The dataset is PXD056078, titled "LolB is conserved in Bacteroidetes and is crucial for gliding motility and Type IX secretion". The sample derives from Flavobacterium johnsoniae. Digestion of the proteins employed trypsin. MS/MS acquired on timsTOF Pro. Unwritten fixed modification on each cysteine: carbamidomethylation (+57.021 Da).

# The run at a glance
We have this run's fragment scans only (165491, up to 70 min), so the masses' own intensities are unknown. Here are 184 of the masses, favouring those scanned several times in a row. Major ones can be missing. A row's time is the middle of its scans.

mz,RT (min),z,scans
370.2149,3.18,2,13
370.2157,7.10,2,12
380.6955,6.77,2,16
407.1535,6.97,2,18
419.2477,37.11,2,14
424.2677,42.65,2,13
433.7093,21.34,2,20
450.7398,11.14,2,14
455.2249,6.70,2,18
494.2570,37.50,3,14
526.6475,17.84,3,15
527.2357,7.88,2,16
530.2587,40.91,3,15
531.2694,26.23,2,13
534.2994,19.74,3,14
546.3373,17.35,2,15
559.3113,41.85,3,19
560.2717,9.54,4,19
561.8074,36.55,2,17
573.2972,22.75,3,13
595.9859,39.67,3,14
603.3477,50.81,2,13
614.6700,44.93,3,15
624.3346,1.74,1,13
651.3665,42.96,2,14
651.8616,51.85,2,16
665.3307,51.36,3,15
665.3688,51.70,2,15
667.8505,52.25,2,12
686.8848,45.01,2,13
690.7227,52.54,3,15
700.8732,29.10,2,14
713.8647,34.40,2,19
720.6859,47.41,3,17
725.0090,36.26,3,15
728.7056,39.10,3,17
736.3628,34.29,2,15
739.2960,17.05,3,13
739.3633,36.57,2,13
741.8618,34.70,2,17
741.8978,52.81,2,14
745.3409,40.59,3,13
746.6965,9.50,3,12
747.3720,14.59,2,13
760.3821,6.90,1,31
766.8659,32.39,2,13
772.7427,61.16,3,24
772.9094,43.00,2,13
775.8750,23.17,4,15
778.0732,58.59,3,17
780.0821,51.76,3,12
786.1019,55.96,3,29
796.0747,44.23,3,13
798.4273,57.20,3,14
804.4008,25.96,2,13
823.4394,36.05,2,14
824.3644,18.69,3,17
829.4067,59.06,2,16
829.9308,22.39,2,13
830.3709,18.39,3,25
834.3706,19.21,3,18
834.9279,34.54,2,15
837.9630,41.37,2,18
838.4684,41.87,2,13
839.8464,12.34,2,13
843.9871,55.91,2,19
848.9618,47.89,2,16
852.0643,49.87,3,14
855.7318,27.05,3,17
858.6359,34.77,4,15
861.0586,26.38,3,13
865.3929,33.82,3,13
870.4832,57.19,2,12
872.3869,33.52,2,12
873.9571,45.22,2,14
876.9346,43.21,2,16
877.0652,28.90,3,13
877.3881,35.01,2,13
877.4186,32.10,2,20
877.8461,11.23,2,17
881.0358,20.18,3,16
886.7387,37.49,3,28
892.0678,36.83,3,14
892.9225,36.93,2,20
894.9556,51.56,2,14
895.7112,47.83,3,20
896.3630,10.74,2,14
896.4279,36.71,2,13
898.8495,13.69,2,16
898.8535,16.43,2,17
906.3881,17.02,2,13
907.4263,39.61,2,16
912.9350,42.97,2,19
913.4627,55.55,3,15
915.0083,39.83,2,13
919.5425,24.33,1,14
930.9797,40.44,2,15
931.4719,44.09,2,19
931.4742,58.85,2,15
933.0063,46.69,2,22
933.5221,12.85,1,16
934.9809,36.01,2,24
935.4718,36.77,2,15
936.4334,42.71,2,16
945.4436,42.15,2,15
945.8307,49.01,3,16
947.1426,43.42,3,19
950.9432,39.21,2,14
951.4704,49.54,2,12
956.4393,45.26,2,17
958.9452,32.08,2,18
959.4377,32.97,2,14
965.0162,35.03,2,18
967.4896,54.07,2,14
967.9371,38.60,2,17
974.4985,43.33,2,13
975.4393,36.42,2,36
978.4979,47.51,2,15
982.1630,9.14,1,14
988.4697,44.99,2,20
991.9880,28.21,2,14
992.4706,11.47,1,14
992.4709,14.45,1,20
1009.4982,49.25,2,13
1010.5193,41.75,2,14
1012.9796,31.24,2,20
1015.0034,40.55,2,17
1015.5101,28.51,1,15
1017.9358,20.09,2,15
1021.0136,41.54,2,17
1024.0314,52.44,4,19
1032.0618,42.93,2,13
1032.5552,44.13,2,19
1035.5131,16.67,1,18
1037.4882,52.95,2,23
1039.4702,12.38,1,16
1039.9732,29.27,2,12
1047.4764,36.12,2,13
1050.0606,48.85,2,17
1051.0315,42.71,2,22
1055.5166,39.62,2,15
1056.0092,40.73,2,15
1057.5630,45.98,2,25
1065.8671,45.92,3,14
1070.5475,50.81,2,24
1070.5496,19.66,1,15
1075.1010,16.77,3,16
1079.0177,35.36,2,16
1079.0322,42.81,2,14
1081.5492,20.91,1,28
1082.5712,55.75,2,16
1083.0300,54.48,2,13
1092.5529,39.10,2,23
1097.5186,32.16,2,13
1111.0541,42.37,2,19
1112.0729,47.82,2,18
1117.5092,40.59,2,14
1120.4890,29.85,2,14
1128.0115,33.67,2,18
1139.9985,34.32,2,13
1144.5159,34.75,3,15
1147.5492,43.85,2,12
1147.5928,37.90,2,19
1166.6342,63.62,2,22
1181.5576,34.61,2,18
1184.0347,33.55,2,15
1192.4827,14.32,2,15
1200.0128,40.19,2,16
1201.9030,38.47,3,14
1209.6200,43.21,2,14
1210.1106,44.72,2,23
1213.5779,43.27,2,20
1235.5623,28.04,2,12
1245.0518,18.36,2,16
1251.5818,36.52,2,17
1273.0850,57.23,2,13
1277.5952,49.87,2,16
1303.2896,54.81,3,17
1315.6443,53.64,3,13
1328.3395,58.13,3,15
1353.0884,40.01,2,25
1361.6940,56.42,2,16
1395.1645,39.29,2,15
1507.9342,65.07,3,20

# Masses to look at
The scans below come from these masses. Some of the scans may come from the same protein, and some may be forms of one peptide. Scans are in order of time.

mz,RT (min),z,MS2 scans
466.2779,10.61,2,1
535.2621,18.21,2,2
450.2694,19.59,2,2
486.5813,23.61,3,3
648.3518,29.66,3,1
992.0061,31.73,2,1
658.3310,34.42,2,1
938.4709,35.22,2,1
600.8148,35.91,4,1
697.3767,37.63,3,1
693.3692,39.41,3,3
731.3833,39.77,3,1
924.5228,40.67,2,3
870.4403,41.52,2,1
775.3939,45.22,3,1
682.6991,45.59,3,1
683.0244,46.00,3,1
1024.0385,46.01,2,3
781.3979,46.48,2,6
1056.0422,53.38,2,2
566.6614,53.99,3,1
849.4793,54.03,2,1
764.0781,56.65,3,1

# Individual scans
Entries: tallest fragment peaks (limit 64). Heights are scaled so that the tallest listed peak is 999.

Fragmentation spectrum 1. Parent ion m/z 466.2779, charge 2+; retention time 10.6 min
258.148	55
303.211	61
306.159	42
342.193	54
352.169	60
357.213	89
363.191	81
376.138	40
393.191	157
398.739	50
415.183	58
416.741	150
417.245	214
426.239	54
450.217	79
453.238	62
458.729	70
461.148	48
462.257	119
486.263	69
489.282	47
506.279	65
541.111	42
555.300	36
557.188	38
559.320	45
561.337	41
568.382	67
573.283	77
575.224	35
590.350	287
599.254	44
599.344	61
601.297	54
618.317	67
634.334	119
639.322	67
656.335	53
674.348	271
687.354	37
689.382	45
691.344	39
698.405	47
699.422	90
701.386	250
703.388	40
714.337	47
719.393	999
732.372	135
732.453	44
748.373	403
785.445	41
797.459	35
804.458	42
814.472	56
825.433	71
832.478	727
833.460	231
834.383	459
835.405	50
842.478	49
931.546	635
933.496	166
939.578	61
Hits:
1. VLEKVESK, probability 65%
2. VIEKVESK, probability 30%
Mass alone cannot separate the I and L versions.
What each peak is (best match):
- 363.191: y3
- 462.257: y4
- 590.350: y5
- 719.393: y6
- 832.478: y7
- 416.741: y7^2+
- 698.405: b6
- 785.445: b7
- 701.386: y6-H2O
- 814.472: y7-H2O
- 931.546: precursor
- 357.213: internal-EKV

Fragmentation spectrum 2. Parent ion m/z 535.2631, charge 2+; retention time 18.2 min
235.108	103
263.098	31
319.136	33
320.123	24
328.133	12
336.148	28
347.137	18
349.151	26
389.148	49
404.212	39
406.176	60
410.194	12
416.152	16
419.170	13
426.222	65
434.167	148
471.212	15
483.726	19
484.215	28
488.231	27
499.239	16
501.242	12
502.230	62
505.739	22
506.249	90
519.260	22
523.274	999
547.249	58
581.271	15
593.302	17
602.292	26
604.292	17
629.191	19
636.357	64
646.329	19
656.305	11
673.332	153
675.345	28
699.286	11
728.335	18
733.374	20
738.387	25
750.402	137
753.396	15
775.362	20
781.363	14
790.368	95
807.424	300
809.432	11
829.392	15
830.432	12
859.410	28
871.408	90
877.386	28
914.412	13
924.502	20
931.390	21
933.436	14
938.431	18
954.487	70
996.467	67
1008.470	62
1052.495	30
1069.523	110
Hits:
1. DFGNIPHNR, probability 99%
What each peak is:
- 426.222: y3
- 523.274: y4
- 636.357: y5
- 750.402: y6
- 807.424: y7
- 404.212: y7^2+
- 954.487: y8
- 263.098: b2
- 320.123: b3
- 434.167: b4
- 547.249: b5
- 781.363: b7
- 506.249: y4-NH3
- 733.374: y6-NH3
- 416.152: b4-H2O
- 877.386: b8-H2O
- 235.108: a2
- 519.260: a5
- 1069.523: precursor

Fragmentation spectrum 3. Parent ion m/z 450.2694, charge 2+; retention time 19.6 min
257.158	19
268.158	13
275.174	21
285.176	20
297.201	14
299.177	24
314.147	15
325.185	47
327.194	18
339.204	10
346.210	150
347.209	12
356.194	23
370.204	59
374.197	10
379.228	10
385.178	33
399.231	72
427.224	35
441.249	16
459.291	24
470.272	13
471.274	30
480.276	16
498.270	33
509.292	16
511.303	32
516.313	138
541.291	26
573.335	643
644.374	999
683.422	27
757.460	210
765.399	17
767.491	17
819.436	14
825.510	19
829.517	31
Hits:
1. AAIAGGIAGAK, probability 99%
What each peak is:
- 275.174: y3
- 346.210: y4
- 459.291: y5
- 516.313: y6
- 573.335: y7
- 644.374: y8
- 757.460: y9
- 379.228: y9^2+
- 441.249: b6

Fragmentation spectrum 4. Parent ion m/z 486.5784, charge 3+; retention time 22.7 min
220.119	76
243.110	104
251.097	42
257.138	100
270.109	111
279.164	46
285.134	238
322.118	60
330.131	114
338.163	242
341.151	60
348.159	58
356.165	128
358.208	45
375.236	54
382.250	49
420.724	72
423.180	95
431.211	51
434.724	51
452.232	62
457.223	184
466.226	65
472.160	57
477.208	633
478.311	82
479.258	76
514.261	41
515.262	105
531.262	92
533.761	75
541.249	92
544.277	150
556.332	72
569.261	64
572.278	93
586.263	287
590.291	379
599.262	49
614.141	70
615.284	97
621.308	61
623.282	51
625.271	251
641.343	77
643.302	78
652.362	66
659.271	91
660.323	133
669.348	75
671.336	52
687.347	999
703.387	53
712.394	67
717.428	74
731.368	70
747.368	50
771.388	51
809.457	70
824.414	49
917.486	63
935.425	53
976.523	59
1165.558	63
Hits:
1. HFAETGKPLFSSH, probability 99%
What each peak is:
- 243.110: y2
- 477.208: y4
- 590.291: y5
- 687.347: y6
- 285.134: b2
- 356.165: b3
- 586.263: b5
- 771.388: b7
- 434.724: b8^2+
- 572.278: y5-H2O
- 669.348: y6-H2O
- 338.163: b3-H2O
- 625.271: b6-H2O
- 643.302: b12-NH3^2+
- 257.138: a2

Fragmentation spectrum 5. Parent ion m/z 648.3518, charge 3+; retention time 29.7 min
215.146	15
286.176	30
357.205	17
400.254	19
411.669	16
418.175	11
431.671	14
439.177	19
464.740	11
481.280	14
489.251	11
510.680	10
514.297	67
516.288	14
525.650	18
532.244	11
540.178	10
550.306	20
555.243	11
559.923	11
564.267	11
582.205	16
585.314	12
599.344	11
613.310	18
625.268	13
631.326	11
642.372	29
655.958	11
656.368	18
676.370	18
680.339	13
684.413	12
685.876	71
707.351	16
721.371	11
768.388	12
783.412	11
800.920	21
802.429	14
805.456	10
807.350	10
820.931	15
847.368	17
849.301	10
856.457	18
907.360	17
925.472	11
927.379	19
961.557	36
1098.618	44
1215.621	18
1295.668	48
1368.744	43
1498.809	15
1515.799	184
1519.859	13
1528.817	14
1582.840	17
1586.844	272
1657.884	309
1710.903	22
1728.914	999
Hits:
1. TIAAAFGNVHGVYKPGNVK, probability 99%
What each peak is:
- 514.297: y5
- 805.456: y7
- 961.557: y9
- 481.280: y9^2+
- 1098.618: y10
- 599.344: y11^2+
- 656.368: y12^2+
- 1368.744: y13
- 1515.799: y14
- 1586.844: y15
- 1657.884: y16
- 1728.914: y17
- 286.176: b3
- 676.370: y13-NH3^2+
- 1498.809: y14-NH3
- 820.931: y16-NH3^2+
- 856.457: y17-NH3^2+
- 783.412: b16-H2O^2+

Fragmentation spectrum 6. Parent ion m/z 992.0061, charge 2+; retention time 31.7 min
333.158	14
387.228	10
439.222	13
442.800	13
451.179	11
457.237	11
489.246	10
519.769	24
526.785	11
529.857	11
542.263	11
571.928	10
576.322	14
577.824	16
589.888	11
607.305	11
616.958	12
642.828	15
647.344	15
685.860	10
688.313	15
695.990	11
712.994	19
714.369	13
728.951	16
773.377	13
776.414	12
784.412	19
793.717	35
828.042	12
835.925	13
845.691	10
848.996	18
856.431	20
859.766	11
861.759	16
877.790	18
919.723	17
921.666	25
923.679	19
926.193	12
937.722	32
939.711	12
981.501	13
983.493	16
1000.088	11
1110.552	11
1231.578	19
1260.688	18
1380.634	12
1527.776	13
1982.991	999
Hits:
1. TVNAAFAGAAAGSIYEGEKR, probability 60%
2. something else, probability 40%
What each peak is:
- 981.501: y8
- 457.237: b5
- 439.222: b5-H2O
- 714.369: b8-H2O
- 856.431: b10-H2O
- 983.493: precursor-NH3^2+
- 1982.991: precursor

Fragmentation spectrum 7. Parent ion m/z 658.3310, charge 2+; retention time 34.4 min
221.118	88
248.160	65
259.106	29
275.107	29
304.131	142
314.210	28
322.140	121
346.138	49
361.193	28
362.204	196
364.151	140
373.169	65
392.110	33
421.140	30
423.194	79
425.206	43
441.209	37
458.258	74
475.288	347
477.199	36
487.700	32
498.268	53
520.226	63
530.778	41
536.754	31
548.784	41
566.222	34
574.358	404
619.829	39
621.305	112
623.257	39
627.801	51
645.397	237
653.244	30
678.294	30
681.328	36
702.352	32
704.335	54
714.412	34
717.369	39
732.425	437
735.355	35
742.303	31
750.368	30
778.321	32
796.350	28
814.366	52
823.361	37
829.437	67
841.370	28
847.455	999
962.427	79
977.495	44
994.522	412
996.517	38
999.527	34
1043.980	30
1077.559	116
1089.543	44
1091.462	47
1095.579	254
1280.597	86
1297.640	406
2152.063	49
Hits:
1. GYTFDSAVLNTK, probability 99%
What each peak is:
- 248.160: y2
- 362.204: y3
- 475.288: y4
- 574.358: y5
- 645.397: y6
- 732.425: y7
- 847.455: y8
- 994.522: y9
- 1095.579: y10
- 322.140: b3
- 742.303: b7
- 841.370: b8
- 458.258: y4-NH3
- 714.412: y7-H2O
- 829.437: y8-H2O
- 977.495: y9-NH3
- 1077.559: y10-H2O
- 621.305: y11-NH3^2+
- 304.131: b3-H2O
- 566.222: b5-H2O
- 823.361: b8-H2O
- 346.138: internal-TFD-H2O
- 364.151: internal-TFD

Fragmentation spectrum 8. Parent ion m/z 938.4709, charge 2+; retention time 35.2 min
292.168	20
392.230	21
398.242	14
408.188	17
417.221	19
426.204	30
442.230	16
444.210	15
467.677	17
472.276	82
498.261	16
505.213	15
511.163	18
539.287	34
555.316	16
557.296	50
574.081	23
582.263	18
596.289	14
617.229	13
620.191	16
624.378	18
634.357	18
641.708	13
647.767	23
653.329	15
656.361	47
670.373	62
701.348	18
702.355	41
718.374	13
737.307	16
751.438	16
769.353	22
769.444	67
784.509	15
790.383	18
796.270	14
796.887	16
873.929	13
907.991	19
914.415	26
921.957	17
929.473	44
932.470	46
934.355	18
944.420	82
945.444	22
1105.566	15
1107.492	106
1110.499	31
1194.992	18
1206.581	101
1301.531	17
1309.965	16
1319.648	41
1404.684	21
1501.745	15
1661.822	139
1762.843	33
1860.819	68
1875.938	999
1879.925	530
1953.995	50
Hits: no confident match

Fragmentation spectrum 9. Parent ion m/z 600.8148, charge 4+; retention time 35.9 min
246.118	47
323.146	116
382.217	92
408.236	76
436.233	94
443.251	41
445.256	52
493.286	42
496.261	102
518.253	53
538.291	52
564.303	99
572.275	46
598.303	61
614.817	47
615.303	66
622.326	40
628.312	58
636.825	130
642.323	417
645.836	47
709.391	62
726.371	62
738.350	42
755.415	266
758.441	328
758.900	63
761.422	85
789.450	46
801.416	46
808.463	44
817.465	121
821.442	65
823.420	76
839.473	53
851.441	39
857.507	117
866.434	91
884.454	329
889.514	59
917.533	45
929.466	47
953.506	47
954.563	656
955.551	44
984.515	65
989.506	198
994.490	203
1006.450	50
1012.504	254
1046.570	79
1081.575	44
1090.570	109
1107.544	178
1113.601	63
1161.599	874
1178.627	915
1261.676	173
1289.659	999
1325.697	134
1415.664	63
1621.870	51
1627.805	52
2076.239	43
Hits:
1. AHNIKPGVATGDQVQEIFNYAK, probability 99%
What each peak is:
- 642.323: y5
- 755.415: y6
- 884.454: y7
- 1012.504: y8
- 323.146: b3
- 436.233: b4
- 817.465: b8
- 1046.570: b11
- 1161.599: b12
- 1289.659: b13
- 758.900: b15^2+
- 823.420: b16^2+
- 953.506: b18^2+
- 866.434: y7-H2O
- 994.490: y8-H2O
- 636.825: b13-NH3^2+
- 1627.805: b16-H2O
- 408.236: a4
- 493.286: internal-HNIK

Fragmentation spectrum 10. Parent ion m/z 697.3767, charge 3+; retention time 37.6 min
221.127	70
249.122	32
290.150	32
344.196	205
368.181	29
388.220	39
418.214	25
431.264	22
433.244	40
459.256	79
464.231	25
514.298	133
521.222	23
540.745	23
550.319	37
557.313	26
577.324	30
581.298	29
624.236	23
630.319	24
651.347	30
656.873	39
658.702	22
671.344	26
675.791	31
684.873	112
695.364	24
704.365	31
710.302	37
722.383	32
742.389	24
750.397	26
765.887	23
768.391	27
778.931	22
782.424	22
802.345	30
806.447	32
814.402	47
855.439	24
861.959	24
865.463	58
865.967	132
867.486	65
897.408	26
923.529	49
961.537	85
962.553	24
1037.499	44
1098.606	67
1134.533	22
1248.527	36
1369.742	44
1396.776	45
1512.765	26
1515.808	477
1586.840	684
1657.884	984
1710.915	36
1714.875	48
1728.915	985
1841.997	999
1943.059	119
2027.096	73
Relative to scan 5, this peptide measures about 147.07 Da heavier. Recurring here: that scan's y5, y9, y10, y14, y15, y16 and y17. Shifted by that mass: that scan's b3 to 433.244 (b4 here).
Hits:
1. FTIAAAFGNVHGVYKPGNVK, probability 99%
What each peak is:
- 514.298: y5
- 961.537: y9
- 1098.606: y10
- 684.873: y13^2+
- 1515.808: y14
- 1586.840: y15
- 1657.884: y16
- 1728.915: y17
- 1841.997: y18
- 1943.059: y19
- 249.122: b2
- 433.244: b4
- 722.383: b7
- 344.196: b3-H2O
- 557.313: b6-H2O
- 221.127: a2
- 290.150: internal-AAF

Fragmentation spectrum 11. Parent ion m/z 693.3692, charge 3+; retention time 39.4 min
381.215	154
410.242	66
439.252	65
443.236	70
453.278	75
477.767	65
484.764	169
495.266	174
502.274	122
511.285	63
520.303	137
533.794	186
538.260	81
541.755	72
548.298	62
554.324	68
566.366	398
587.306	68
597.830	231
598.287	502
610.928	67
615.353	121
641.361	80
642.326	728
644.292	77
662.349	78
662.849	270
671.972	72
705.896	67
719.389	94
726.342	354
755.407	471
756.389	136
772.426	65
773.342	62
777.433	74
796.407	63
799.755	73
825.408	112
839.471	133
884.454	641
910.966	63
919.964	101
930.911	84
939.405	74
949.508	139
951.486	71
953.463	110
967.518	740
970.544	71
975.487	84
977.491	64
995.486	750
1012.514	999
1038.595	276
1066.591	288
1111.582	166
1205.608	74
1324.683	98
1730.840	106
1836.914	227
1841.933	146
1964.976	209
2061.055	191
Compared with scan 9, the neutral mass is about 322.14 Da lighter. The peaks in common include scan 9's y5, y6, y7 and y8. Shifted by that mass, divided by the ion's charge: that scan's b12 to 839.471 (b9 here), b13 to 967.518 (b10 here), b15^2+ to 597.830 (b12^2+ here), b16^2+ to 662.349 (b13^2+ here).
Hits:
1. IKPGVATGDQVQEIFNYAK, probability 99%
What each peak is:
- 381.215: y3
- 642.326: y5
- 755.407: y6
- 884.454: y7
- 1012.514: y8
- 1111.582: y9
- 1836.914: y17
- 566.366: b6
- 839.471: b9
- 967.518: b10
- 1066.591: b11
- 533.794: b11^2+
- 597.830: b12^2+
- 662.349: b13^2+
- 995.486: y8-NH3
- 949.508: b10-H2O
- 1038.595: a11

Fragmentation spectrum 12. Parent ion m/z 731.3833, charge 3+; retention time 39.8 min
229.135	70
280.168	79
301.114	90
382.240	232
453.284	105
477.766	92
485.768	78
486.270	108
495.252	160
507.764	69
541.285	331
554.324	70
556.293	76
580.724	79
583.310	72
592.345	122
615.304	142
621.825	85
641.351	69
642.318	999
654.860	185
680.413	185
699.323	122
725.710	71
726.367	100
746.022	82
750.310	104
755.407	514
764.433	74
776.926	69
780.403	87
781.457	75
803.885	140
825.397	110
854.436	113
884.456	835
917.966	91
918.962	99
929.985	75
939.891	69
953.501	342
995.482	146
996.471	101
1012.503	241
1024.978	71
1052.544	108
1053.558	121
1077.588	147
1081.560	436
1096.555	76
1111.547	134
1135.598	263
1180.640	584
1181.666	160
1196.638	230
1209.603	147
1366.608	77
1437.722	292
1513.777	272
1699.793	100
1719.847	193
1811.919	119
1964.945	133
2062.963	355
Relative to scan 11, the neutral mass is about 114.04 Da heavier. The peaks in common include that scan's y5, y6, y7 and y8. Moved by the same mass, divided by the ion's charge: that scan's b6 to 680.413 (b7 here), b9 to 953.501 (b10 here), b10 to 1081.560 (b11 here), b11 to 1180.640 (b12 here), b12^2+ to 654.860 (b13^2+ here).
Hits:
1. NIKPGVATGDQVQEIFNYAK, probability 99%
What each peak is:
- 495.252: y4
- 642.318: y5
- 755.407: y6
- 884.456: y7
- 1012.503: y8
- 556.293: y9^2+
- 918.962: y17^2+
- 453.284: b4
- 680.413: b7
- 781.457: b8
- 953.501: b10
- 1081.560: b11
- 541.285: b11^2+
- 1180.640: b12
- 654.860: b13^2+
- 1437.722: b14
- 1811.919: b17
- 995.482: y8-NH3
- 592.345: b6-NH3
- 764.433: b8-NH3
- 725.710: precursor-NH3^3+
- 301.114: internal-GDQ

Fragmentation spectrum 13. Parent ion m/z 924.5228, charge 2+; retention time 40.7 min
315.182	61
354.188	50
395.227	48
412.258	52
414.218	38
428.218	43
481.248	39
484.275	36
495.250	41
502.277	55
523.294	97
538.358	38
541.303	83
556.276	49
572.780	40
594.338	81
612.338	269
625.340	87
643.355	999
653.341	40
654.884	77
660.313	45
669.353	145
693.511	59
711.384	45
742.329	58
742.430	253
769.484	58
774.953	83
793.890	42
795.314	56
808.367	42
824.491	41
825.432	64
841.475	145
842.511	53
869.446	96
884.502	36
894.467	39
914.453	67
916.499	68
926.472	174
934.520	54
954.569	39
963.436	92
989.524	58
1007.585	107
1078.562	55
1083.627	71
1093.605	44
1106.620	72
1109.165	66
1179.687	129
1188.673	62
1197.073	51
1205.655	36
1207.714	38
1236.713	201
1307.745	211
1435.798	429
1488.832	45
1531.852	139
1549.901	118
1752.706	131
Hits: no peptide assigned

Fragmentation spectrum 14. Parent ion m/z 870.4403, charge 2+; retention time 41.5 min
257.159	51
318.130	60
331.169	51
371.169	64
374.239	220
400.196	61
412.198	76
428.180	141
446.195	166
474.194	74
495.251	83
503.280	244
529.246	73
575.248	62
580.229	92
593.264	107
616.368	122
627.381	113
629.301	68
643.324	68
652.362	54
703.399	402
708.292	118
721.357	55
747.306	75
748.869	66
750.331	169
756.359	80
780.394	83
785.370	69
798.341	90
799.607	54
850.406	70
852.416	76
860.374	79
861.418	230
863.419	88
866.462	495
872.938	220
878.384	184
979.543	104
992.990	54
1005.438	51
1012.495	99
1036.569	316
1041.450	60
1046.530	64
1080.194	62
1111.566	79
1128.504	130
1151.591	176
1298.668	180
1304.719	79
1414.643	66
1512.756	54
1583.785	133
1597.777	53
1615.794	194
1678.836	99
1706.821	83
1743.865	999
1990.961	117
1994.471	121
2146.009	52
Hits:
1. GVATGDQVQEIFNYAK, probability 40%
2. something else, probability 60%
What each peak is:
- 495.251: y4
- 1012.495: y8
- 1111.566: y9
- 1512.756: y13
- 1583.785: y14
- 629.301: b7
- 861.418: precursor-H2O^2+

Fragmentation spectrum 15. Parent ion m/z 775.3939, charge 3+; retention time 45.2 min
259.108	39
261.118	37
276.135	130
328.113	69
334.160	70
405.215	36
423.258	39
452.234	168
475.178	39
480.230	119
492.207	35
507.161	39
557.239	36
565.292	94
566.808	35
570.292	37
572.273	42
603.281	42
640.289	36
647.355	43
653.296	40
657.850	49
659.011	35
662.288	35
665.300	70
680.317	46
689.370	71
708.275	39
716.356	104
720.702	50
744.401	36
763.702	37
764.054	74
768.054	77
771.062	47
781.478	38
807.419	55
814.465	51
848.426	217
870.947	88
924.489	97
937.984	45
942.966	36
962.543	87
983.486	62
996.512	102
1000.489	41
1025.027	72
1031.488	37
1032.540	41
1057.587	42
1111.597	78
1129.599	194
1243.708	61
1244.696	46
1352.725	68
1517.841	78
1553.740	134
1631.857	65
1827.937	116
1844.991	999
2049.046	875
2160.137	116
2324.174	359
Hits:
1. FQGFPDDFKLPAISNSHLYK, probability 90%
What each peak is:
- 423.258: y3
- 647.355: y5
- 848.426: y7
- 1032.540: y9
- 1129.599: y10
- 1517.841: y13
- 1844.991: y16
- 996.512: y17^2+
- 2049.046: y18
- 1025.027: y18^2+
- 276.135: b2
- 480.230: b4
- 1111.597: y10-H2O
- 1827.937: y16-NH3
- 259.108: b2-NH3
- 942.966: b17-NH3^2+
- 2324.174: precursor
- 328.113: internal-PDD
- 570.292: internal-PAISNS
- 603.281: internal-PDDFK

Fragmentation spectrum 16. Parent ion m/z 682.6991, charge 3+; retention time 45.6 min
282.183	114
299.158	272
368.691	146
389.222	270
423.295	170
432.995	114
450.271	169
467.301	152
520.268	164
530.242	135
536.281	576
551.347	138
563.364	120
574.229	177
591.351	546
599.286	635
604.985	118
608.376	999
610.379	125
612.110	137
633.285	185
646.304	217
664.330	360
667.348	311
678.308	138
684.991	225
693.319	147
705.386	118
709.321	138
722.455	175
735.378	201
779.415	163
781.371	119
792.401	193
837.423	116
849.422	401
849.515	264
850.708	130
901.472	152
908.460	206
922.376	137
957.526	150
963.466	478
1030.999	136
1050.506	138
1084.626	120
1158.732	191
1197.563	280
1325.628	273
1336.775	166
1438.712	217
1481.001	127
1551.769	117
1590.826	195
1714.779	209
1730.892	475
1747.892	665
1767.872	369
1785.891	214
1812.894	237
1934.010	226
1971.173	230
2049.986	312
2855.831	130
Hits:
1. LNAPVIIQFSNGGAQFNAGK, probability 99%
What each peak is:
- 389.222: y4
- 536.281: y5
- 664.330: y6
- 735.378: y7
- 792.401: y8
- 849.422: y9
- 963.466: y10
- 1050.506: y11
- 1197.563: y12
- 599.286: y12^2+
- 1325.628: y13
- 1438.712: y14
- 1551.769: y15
- 1747.892: y17
- 608.376: b6
- 849.515: b8
- 1730.892: y17-NH3
- 901.472: y18-NH3^2+
- 591.351: b6-NH3
- 423.295: internal-PVII

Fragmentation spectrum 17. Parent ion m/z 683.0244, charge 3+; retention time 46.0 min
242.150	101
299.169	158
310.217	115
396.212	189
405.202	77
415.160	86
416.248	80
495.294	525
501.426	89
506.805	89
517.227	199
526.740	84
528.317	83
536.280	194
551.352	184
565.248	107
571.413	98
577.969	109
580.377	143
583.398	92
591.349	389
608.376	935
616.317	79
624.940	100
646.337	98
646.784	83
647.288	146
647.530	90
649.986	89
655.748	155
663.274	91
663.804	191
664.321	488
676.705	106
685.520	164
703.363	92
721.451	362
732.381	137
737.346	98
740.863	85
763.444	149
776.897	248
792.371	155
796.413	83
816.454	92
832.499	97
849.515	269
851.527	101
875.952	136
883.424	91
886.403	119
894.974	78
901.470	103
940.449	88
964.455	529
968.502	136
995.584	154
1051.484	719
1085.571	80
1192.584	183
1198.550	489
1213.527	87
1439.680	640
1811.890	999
Relative to scan 16, the neutral mass is about 0.98 Da heavier. Recurring here: that scan's b6, b8 and y5. Moved by the same mass: that scan's y10 to 964.455, y11 to 1051.484, y12 to 1198.550, y14 to 1439.680.
Hits:
1. LNAPVIIQFSN(+0.98)GGAQFNAGK, probability 80%
2. something else, probability 20%
What each peak is:
- 536.280: y5
- 964.455: y10
- 1051.484: y11
- 1198.550: y12
- 663.804: y13^2+
- 1439.680: y14
- 776.897: y15^2+
- 299.169: b3
- 495.294: b5
- 608.376: b6
- 721.451: b7
- 849.515: b8
- 901.470: y18-H2O^2+
- 591.349: b6-NH3
- 832.499: b8-NH3
- 580.377: a6
- 242.150: internal-IQ
- 551.352: internal-PVIIQ

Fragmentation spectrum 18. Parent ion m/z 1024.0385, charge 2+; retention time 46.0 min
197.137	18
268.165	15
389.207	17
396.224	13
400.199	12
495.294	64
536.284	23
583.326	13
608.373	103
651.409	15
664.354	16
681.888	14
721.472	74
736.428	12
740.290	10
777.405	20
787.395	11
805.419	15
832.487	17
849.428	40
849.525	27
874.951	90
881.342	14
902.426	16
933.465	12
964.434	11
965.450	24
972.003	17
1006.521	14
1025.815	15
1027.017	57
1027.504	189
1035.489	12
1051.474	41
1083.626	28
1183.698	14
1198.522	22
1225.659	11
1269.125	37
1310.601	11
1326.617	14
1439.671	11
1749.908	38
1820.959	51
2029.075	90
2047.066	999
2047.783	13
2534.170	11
Against scan 16, the neutral mass is about 0.99 Da heavier. The peaks in common include that scan's b6, b8, y5 and y9. Moved by the same mass: that scan's y10 to 964.434, y11 to 1051.474, y13 to 1326.617, y14 to 1439.671.
Hits:
1. LNAPVIIQFSN(+0.98)GGAQFNAGK, probability 98%
What each peak is:
- 389.207: y4
- 536.284: y5
- 664.354: y6
- 849.428: y9
- 964.434: y10
- 1051.474: y11
- 1326.617: y13
- 1439.671: y14
- 874.951: y17^2+
- 396.224: b4
- 495.294: b5
- 608.373: b6
- 721.472: b7
- 849.525: b8
- 1083.626: b10
- 832.487: b8-NH3
- 2047.066: precursor
- 268.165: internal-APV

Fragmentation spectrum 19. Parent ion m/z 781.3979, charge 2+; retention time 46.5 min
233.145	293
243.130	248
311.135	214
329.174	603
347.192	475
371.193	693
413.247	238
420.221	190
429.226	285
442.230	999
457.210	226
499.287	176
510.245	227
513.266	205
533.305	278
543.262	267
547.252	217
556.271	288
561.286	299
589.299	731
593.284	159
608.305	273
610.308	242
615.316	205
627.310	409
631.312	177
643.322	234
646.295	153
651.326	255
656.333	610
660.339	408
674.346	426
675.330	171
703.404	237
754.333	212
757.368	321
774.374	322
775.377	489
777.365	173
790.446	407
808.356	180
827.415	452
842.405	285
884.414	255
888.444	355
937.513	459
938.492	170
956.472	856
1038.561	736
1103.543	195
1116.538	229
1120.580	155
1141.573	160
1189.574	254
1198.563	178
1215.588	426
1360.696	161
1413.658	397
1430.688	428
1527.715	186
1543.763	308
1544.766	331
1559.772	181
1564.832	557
Hits:
1. LEQAFADLNNVNTL, probability 99%
What each peak is:
- 233.145: y2
- 347.192: y3
- 674.346: y6
- 1120.580: y10
- 243.130: b2
- 371.193: b3
- 442.230: b4
- 589.299: b5
- 660.339: b6
- 775.377: b7
- 888.444: b8
- 1116.538: b10
- 1215.588: b11
- 1430.688: b13
- 429.226: y4-NH3
- 656.333: y6-H2O
- 956.472: y9-NH3
- 1103.543: y10-NH3
- 1198.563: b11-NH3
- 1413.658: b13-NH3

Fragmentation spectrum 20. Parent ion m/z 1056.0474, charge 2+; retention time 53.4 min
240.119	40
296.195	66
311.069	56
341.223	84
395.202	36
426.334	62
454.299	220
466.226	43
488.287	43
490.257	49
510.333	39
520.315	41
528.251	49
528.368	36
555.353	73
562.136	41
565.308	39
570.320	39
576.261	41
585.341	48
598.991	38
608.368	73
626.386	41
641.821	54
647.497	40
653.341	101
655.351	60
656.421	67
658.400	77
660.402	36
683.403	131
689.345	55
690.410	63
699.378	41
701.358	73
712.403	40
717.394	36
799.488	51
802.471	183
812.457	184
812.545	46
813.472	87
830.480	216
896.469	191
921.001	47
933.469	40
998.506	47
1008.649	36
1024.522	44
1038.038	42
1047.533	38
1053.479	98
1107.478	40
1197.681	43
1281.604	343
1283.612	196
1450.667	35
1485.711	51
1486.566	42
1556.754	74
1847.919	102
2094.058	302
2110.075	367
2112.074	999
Hits:
1. INILTAGFPCQPFSVAGYR, probability 99%
What each peak is:
- 395.202: y3
- 565.308: y5
- 896.469: y8
- 1024.522: y9
- 1281.604: y11
- 1485.711: y13
- 1556.754: y14
- 341.223: b3
- 454.299: b4
- 555.353: b5
- 626.386: b6
- 683.403: b7
- 830.480: b8
- 933.469: y17-H2O^2+
- 608.368: b6-H2O
- 812.457: b8-H2O
- 1047.533: precursor-NH3^2+

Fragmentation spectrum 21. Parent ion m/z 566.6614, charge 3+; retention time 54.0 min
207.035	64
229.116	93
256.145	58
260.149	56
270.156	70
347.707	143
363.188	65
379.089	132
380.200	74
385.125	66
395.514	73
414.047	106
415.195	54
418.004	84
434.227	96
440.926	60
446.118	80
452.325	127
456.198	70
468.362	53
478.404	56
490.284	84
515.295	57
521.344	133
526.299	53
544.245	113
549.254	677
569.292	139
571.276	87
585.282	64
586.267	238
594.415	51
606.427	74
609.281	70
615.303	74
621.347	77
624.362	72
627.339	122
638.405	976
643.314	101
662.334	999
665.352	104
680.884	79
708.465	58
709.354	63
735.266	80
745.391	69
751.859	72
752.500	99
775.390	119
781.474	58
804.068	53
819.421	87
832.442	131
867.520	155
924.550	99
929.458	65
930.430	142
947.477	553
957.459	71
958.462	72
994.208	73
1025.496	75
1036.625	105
Hits:
1. KLLPWIDGLLDASEK, probability 90%
What each peak is:
- 363.188: y3
- 434.227: y4
- 549.254: y5
- 662.334: y6
- 832.442: y8
- 947.477: y9
- 452.325: b4
- 638.405: b5
- 1036.625: b9
- 929.458: y9-H2O
- 615.303: y11-NH3^2+
- 624.362: b11-NH3^2+

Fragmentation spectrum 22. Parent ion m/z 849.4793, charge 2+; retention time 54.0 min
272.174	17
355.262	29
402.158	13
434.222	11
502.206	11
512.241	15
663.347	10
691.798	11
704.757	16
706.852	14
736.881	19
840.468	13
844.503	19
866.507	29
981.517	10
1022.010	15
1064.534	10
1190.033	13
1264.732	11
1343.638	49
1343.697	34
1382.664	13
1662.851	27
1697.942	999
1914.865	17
Hits:
1. KLLPWIDGLLDASEK, probability 60%
2. something else, probability 40%
What each peak is:
- 434.222: y4
- 1343.697: y12
- 866.507: b7
- 1264.732: b11
- 663.347: y12-H2O^2+
- 840.468: precursor-H2O^2+
- 1697.942: precursor

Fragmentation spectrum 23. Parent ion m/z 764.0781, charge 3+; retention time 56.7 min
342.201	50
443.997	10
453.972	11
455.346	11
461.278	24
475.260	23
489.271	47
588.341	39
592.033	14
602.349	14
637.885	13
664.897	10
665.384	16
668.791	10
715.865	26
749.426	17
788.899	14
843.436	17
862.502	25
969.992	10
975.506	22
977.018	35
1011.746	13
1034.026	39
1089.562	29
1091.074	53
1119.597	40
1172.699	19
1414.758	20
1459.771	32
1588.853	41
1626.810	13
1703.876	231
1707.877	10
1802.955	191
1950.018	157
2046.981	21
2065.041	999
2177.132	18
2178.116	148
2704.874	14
Hits:
1. ILDFVDQMRPNVIFLENVK, probability 90%
What each peak is:
- 602.349: y5
- 749.426: y6
- 862.502: y7
- 664.897: y11^2+
- 2177.132: y18
- 342.201: b3
- 489.271: b4
- 588.341: b5
- 843.436: y14-NH3^2+
- 461.278: a4

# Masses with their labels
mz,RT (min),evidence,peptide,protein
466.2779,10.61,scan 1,VLEKVESK (I or L uncertain),Cytosine-specific methyltransferase (A5FM76)
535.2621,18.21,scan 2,DFGNIPHNR,Cytosine-specific methyltransferase (A5FM76)
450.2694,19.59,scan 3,AAIAGGIAGAK,Fructose-bisphosphate aldolase (A0A1M6QUP5)
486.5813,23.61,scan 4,HFAETGKPLFSSH,Fructose-bisphosphate aldolase (A0A1M6QUP5)
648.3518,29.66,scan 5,TIAAAFGNVHGVYKPGNVK,Fructose-bisphosphate aldolase (A0A1M6QUP5)
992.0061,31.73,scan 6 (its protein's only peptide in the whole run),TVNAAFAGAAAGSIYEGEKR (uncertain),"Heavy metal efflux pump, CzcA family (A5FCY3), if the peptide is right (rests on one peptide)"
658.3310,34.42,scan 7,GYTFDSAVLNTK,Cytosine-specific methyltransferase (A5FM76)
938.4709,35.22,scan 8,unassigned,-
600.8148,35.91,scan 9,AHNIKPGVATGDQVQEIFNYAK,Fructose-bisphosphate aldolase (A0A1M6QUP5)
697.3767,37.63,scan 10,FTIAAAFGNVHGVYKPGNVK,Fructose-bisphosphate aldolase (A0A1M6QUP5)
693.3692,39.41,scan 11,IKPGVATGDQVQEIFNYAK,Fructose-bisphosphate aldolase (A0A1M6QUP5)
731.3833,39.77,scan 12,NIKPGVATGDQVQEIFNYAK,Fructose-bisphosphate aldolase (A0A1M6QUP5)
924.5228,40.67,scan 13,unassigned,-
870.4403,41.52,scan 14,GVATGDQVQEIFNYAK (only a guess),"Fructose-bisphosphate aldolase (A0A1M6QUP5), if the peptide is right"
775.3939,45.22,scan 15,FQGFPDDFKLPAISNSHLYK,Cytosine-specific methyltransferase (A5FM76)
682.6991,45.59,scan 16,LNAPVIIQFSNGGAQFNAGK,Fructose-bisphosphate aldolase (A0A1M6QUP5)
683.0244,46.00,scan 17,LNAPVIIQFSN(+0.98)GGAQFNAGK (uncertain),"Fructose-bisphosphate aldolase (A0A1M6QUP5), if the peptide is right"
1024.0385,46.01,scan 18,LNAPVIIQFSN(+0.98)GGAQFNAGK,Fructose-bisphosphate aldolase (A0A1M6QUP5)
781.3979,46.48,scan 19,LEQAFADLNNVNTL,Fructose-bisphosphate aldolase (A0A1M6QUP5)
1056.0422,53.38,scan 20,INILTAGFPCQPFSVAGYR,Cytosine-specific methyltransferase (A5FM76)
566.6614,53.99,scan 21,KLLPWIDGLLDASEK,Fructose-bisphosphate aldolase (A0A1M6QUP5)
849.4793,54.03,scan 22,KLLPWIDGLLDASEK (uncertain),"Fructose-bisphosphate aldolase (A0A1M6QUP5), if the peptide is right"
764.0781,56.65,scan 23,ILDFVDQMRPNVIFLENVK,a variant or close relative of Cytosine-specific methyltransferase (A5FM76)

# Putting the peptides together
- Scans 1, 2, 7, 15, 20 and 23: 6 peptides of Cytosine-specific methyltransferase (Fjoh_0652, A5FM76) or of its close relatives.
- Scans 3, 4, 5, 9, 10, 11, 12, 16, 18, 19 and 21: 10 peptides of Fructose-bisphosphate aldolase (SAMN05444388_101478, A0A1M6QUP5). These scans cover residues 2-23, 50-69, 78-88, 111-138, 213-232 and 342-355 of its 355 residues. Scans 14, 17 and 22 may belong here too.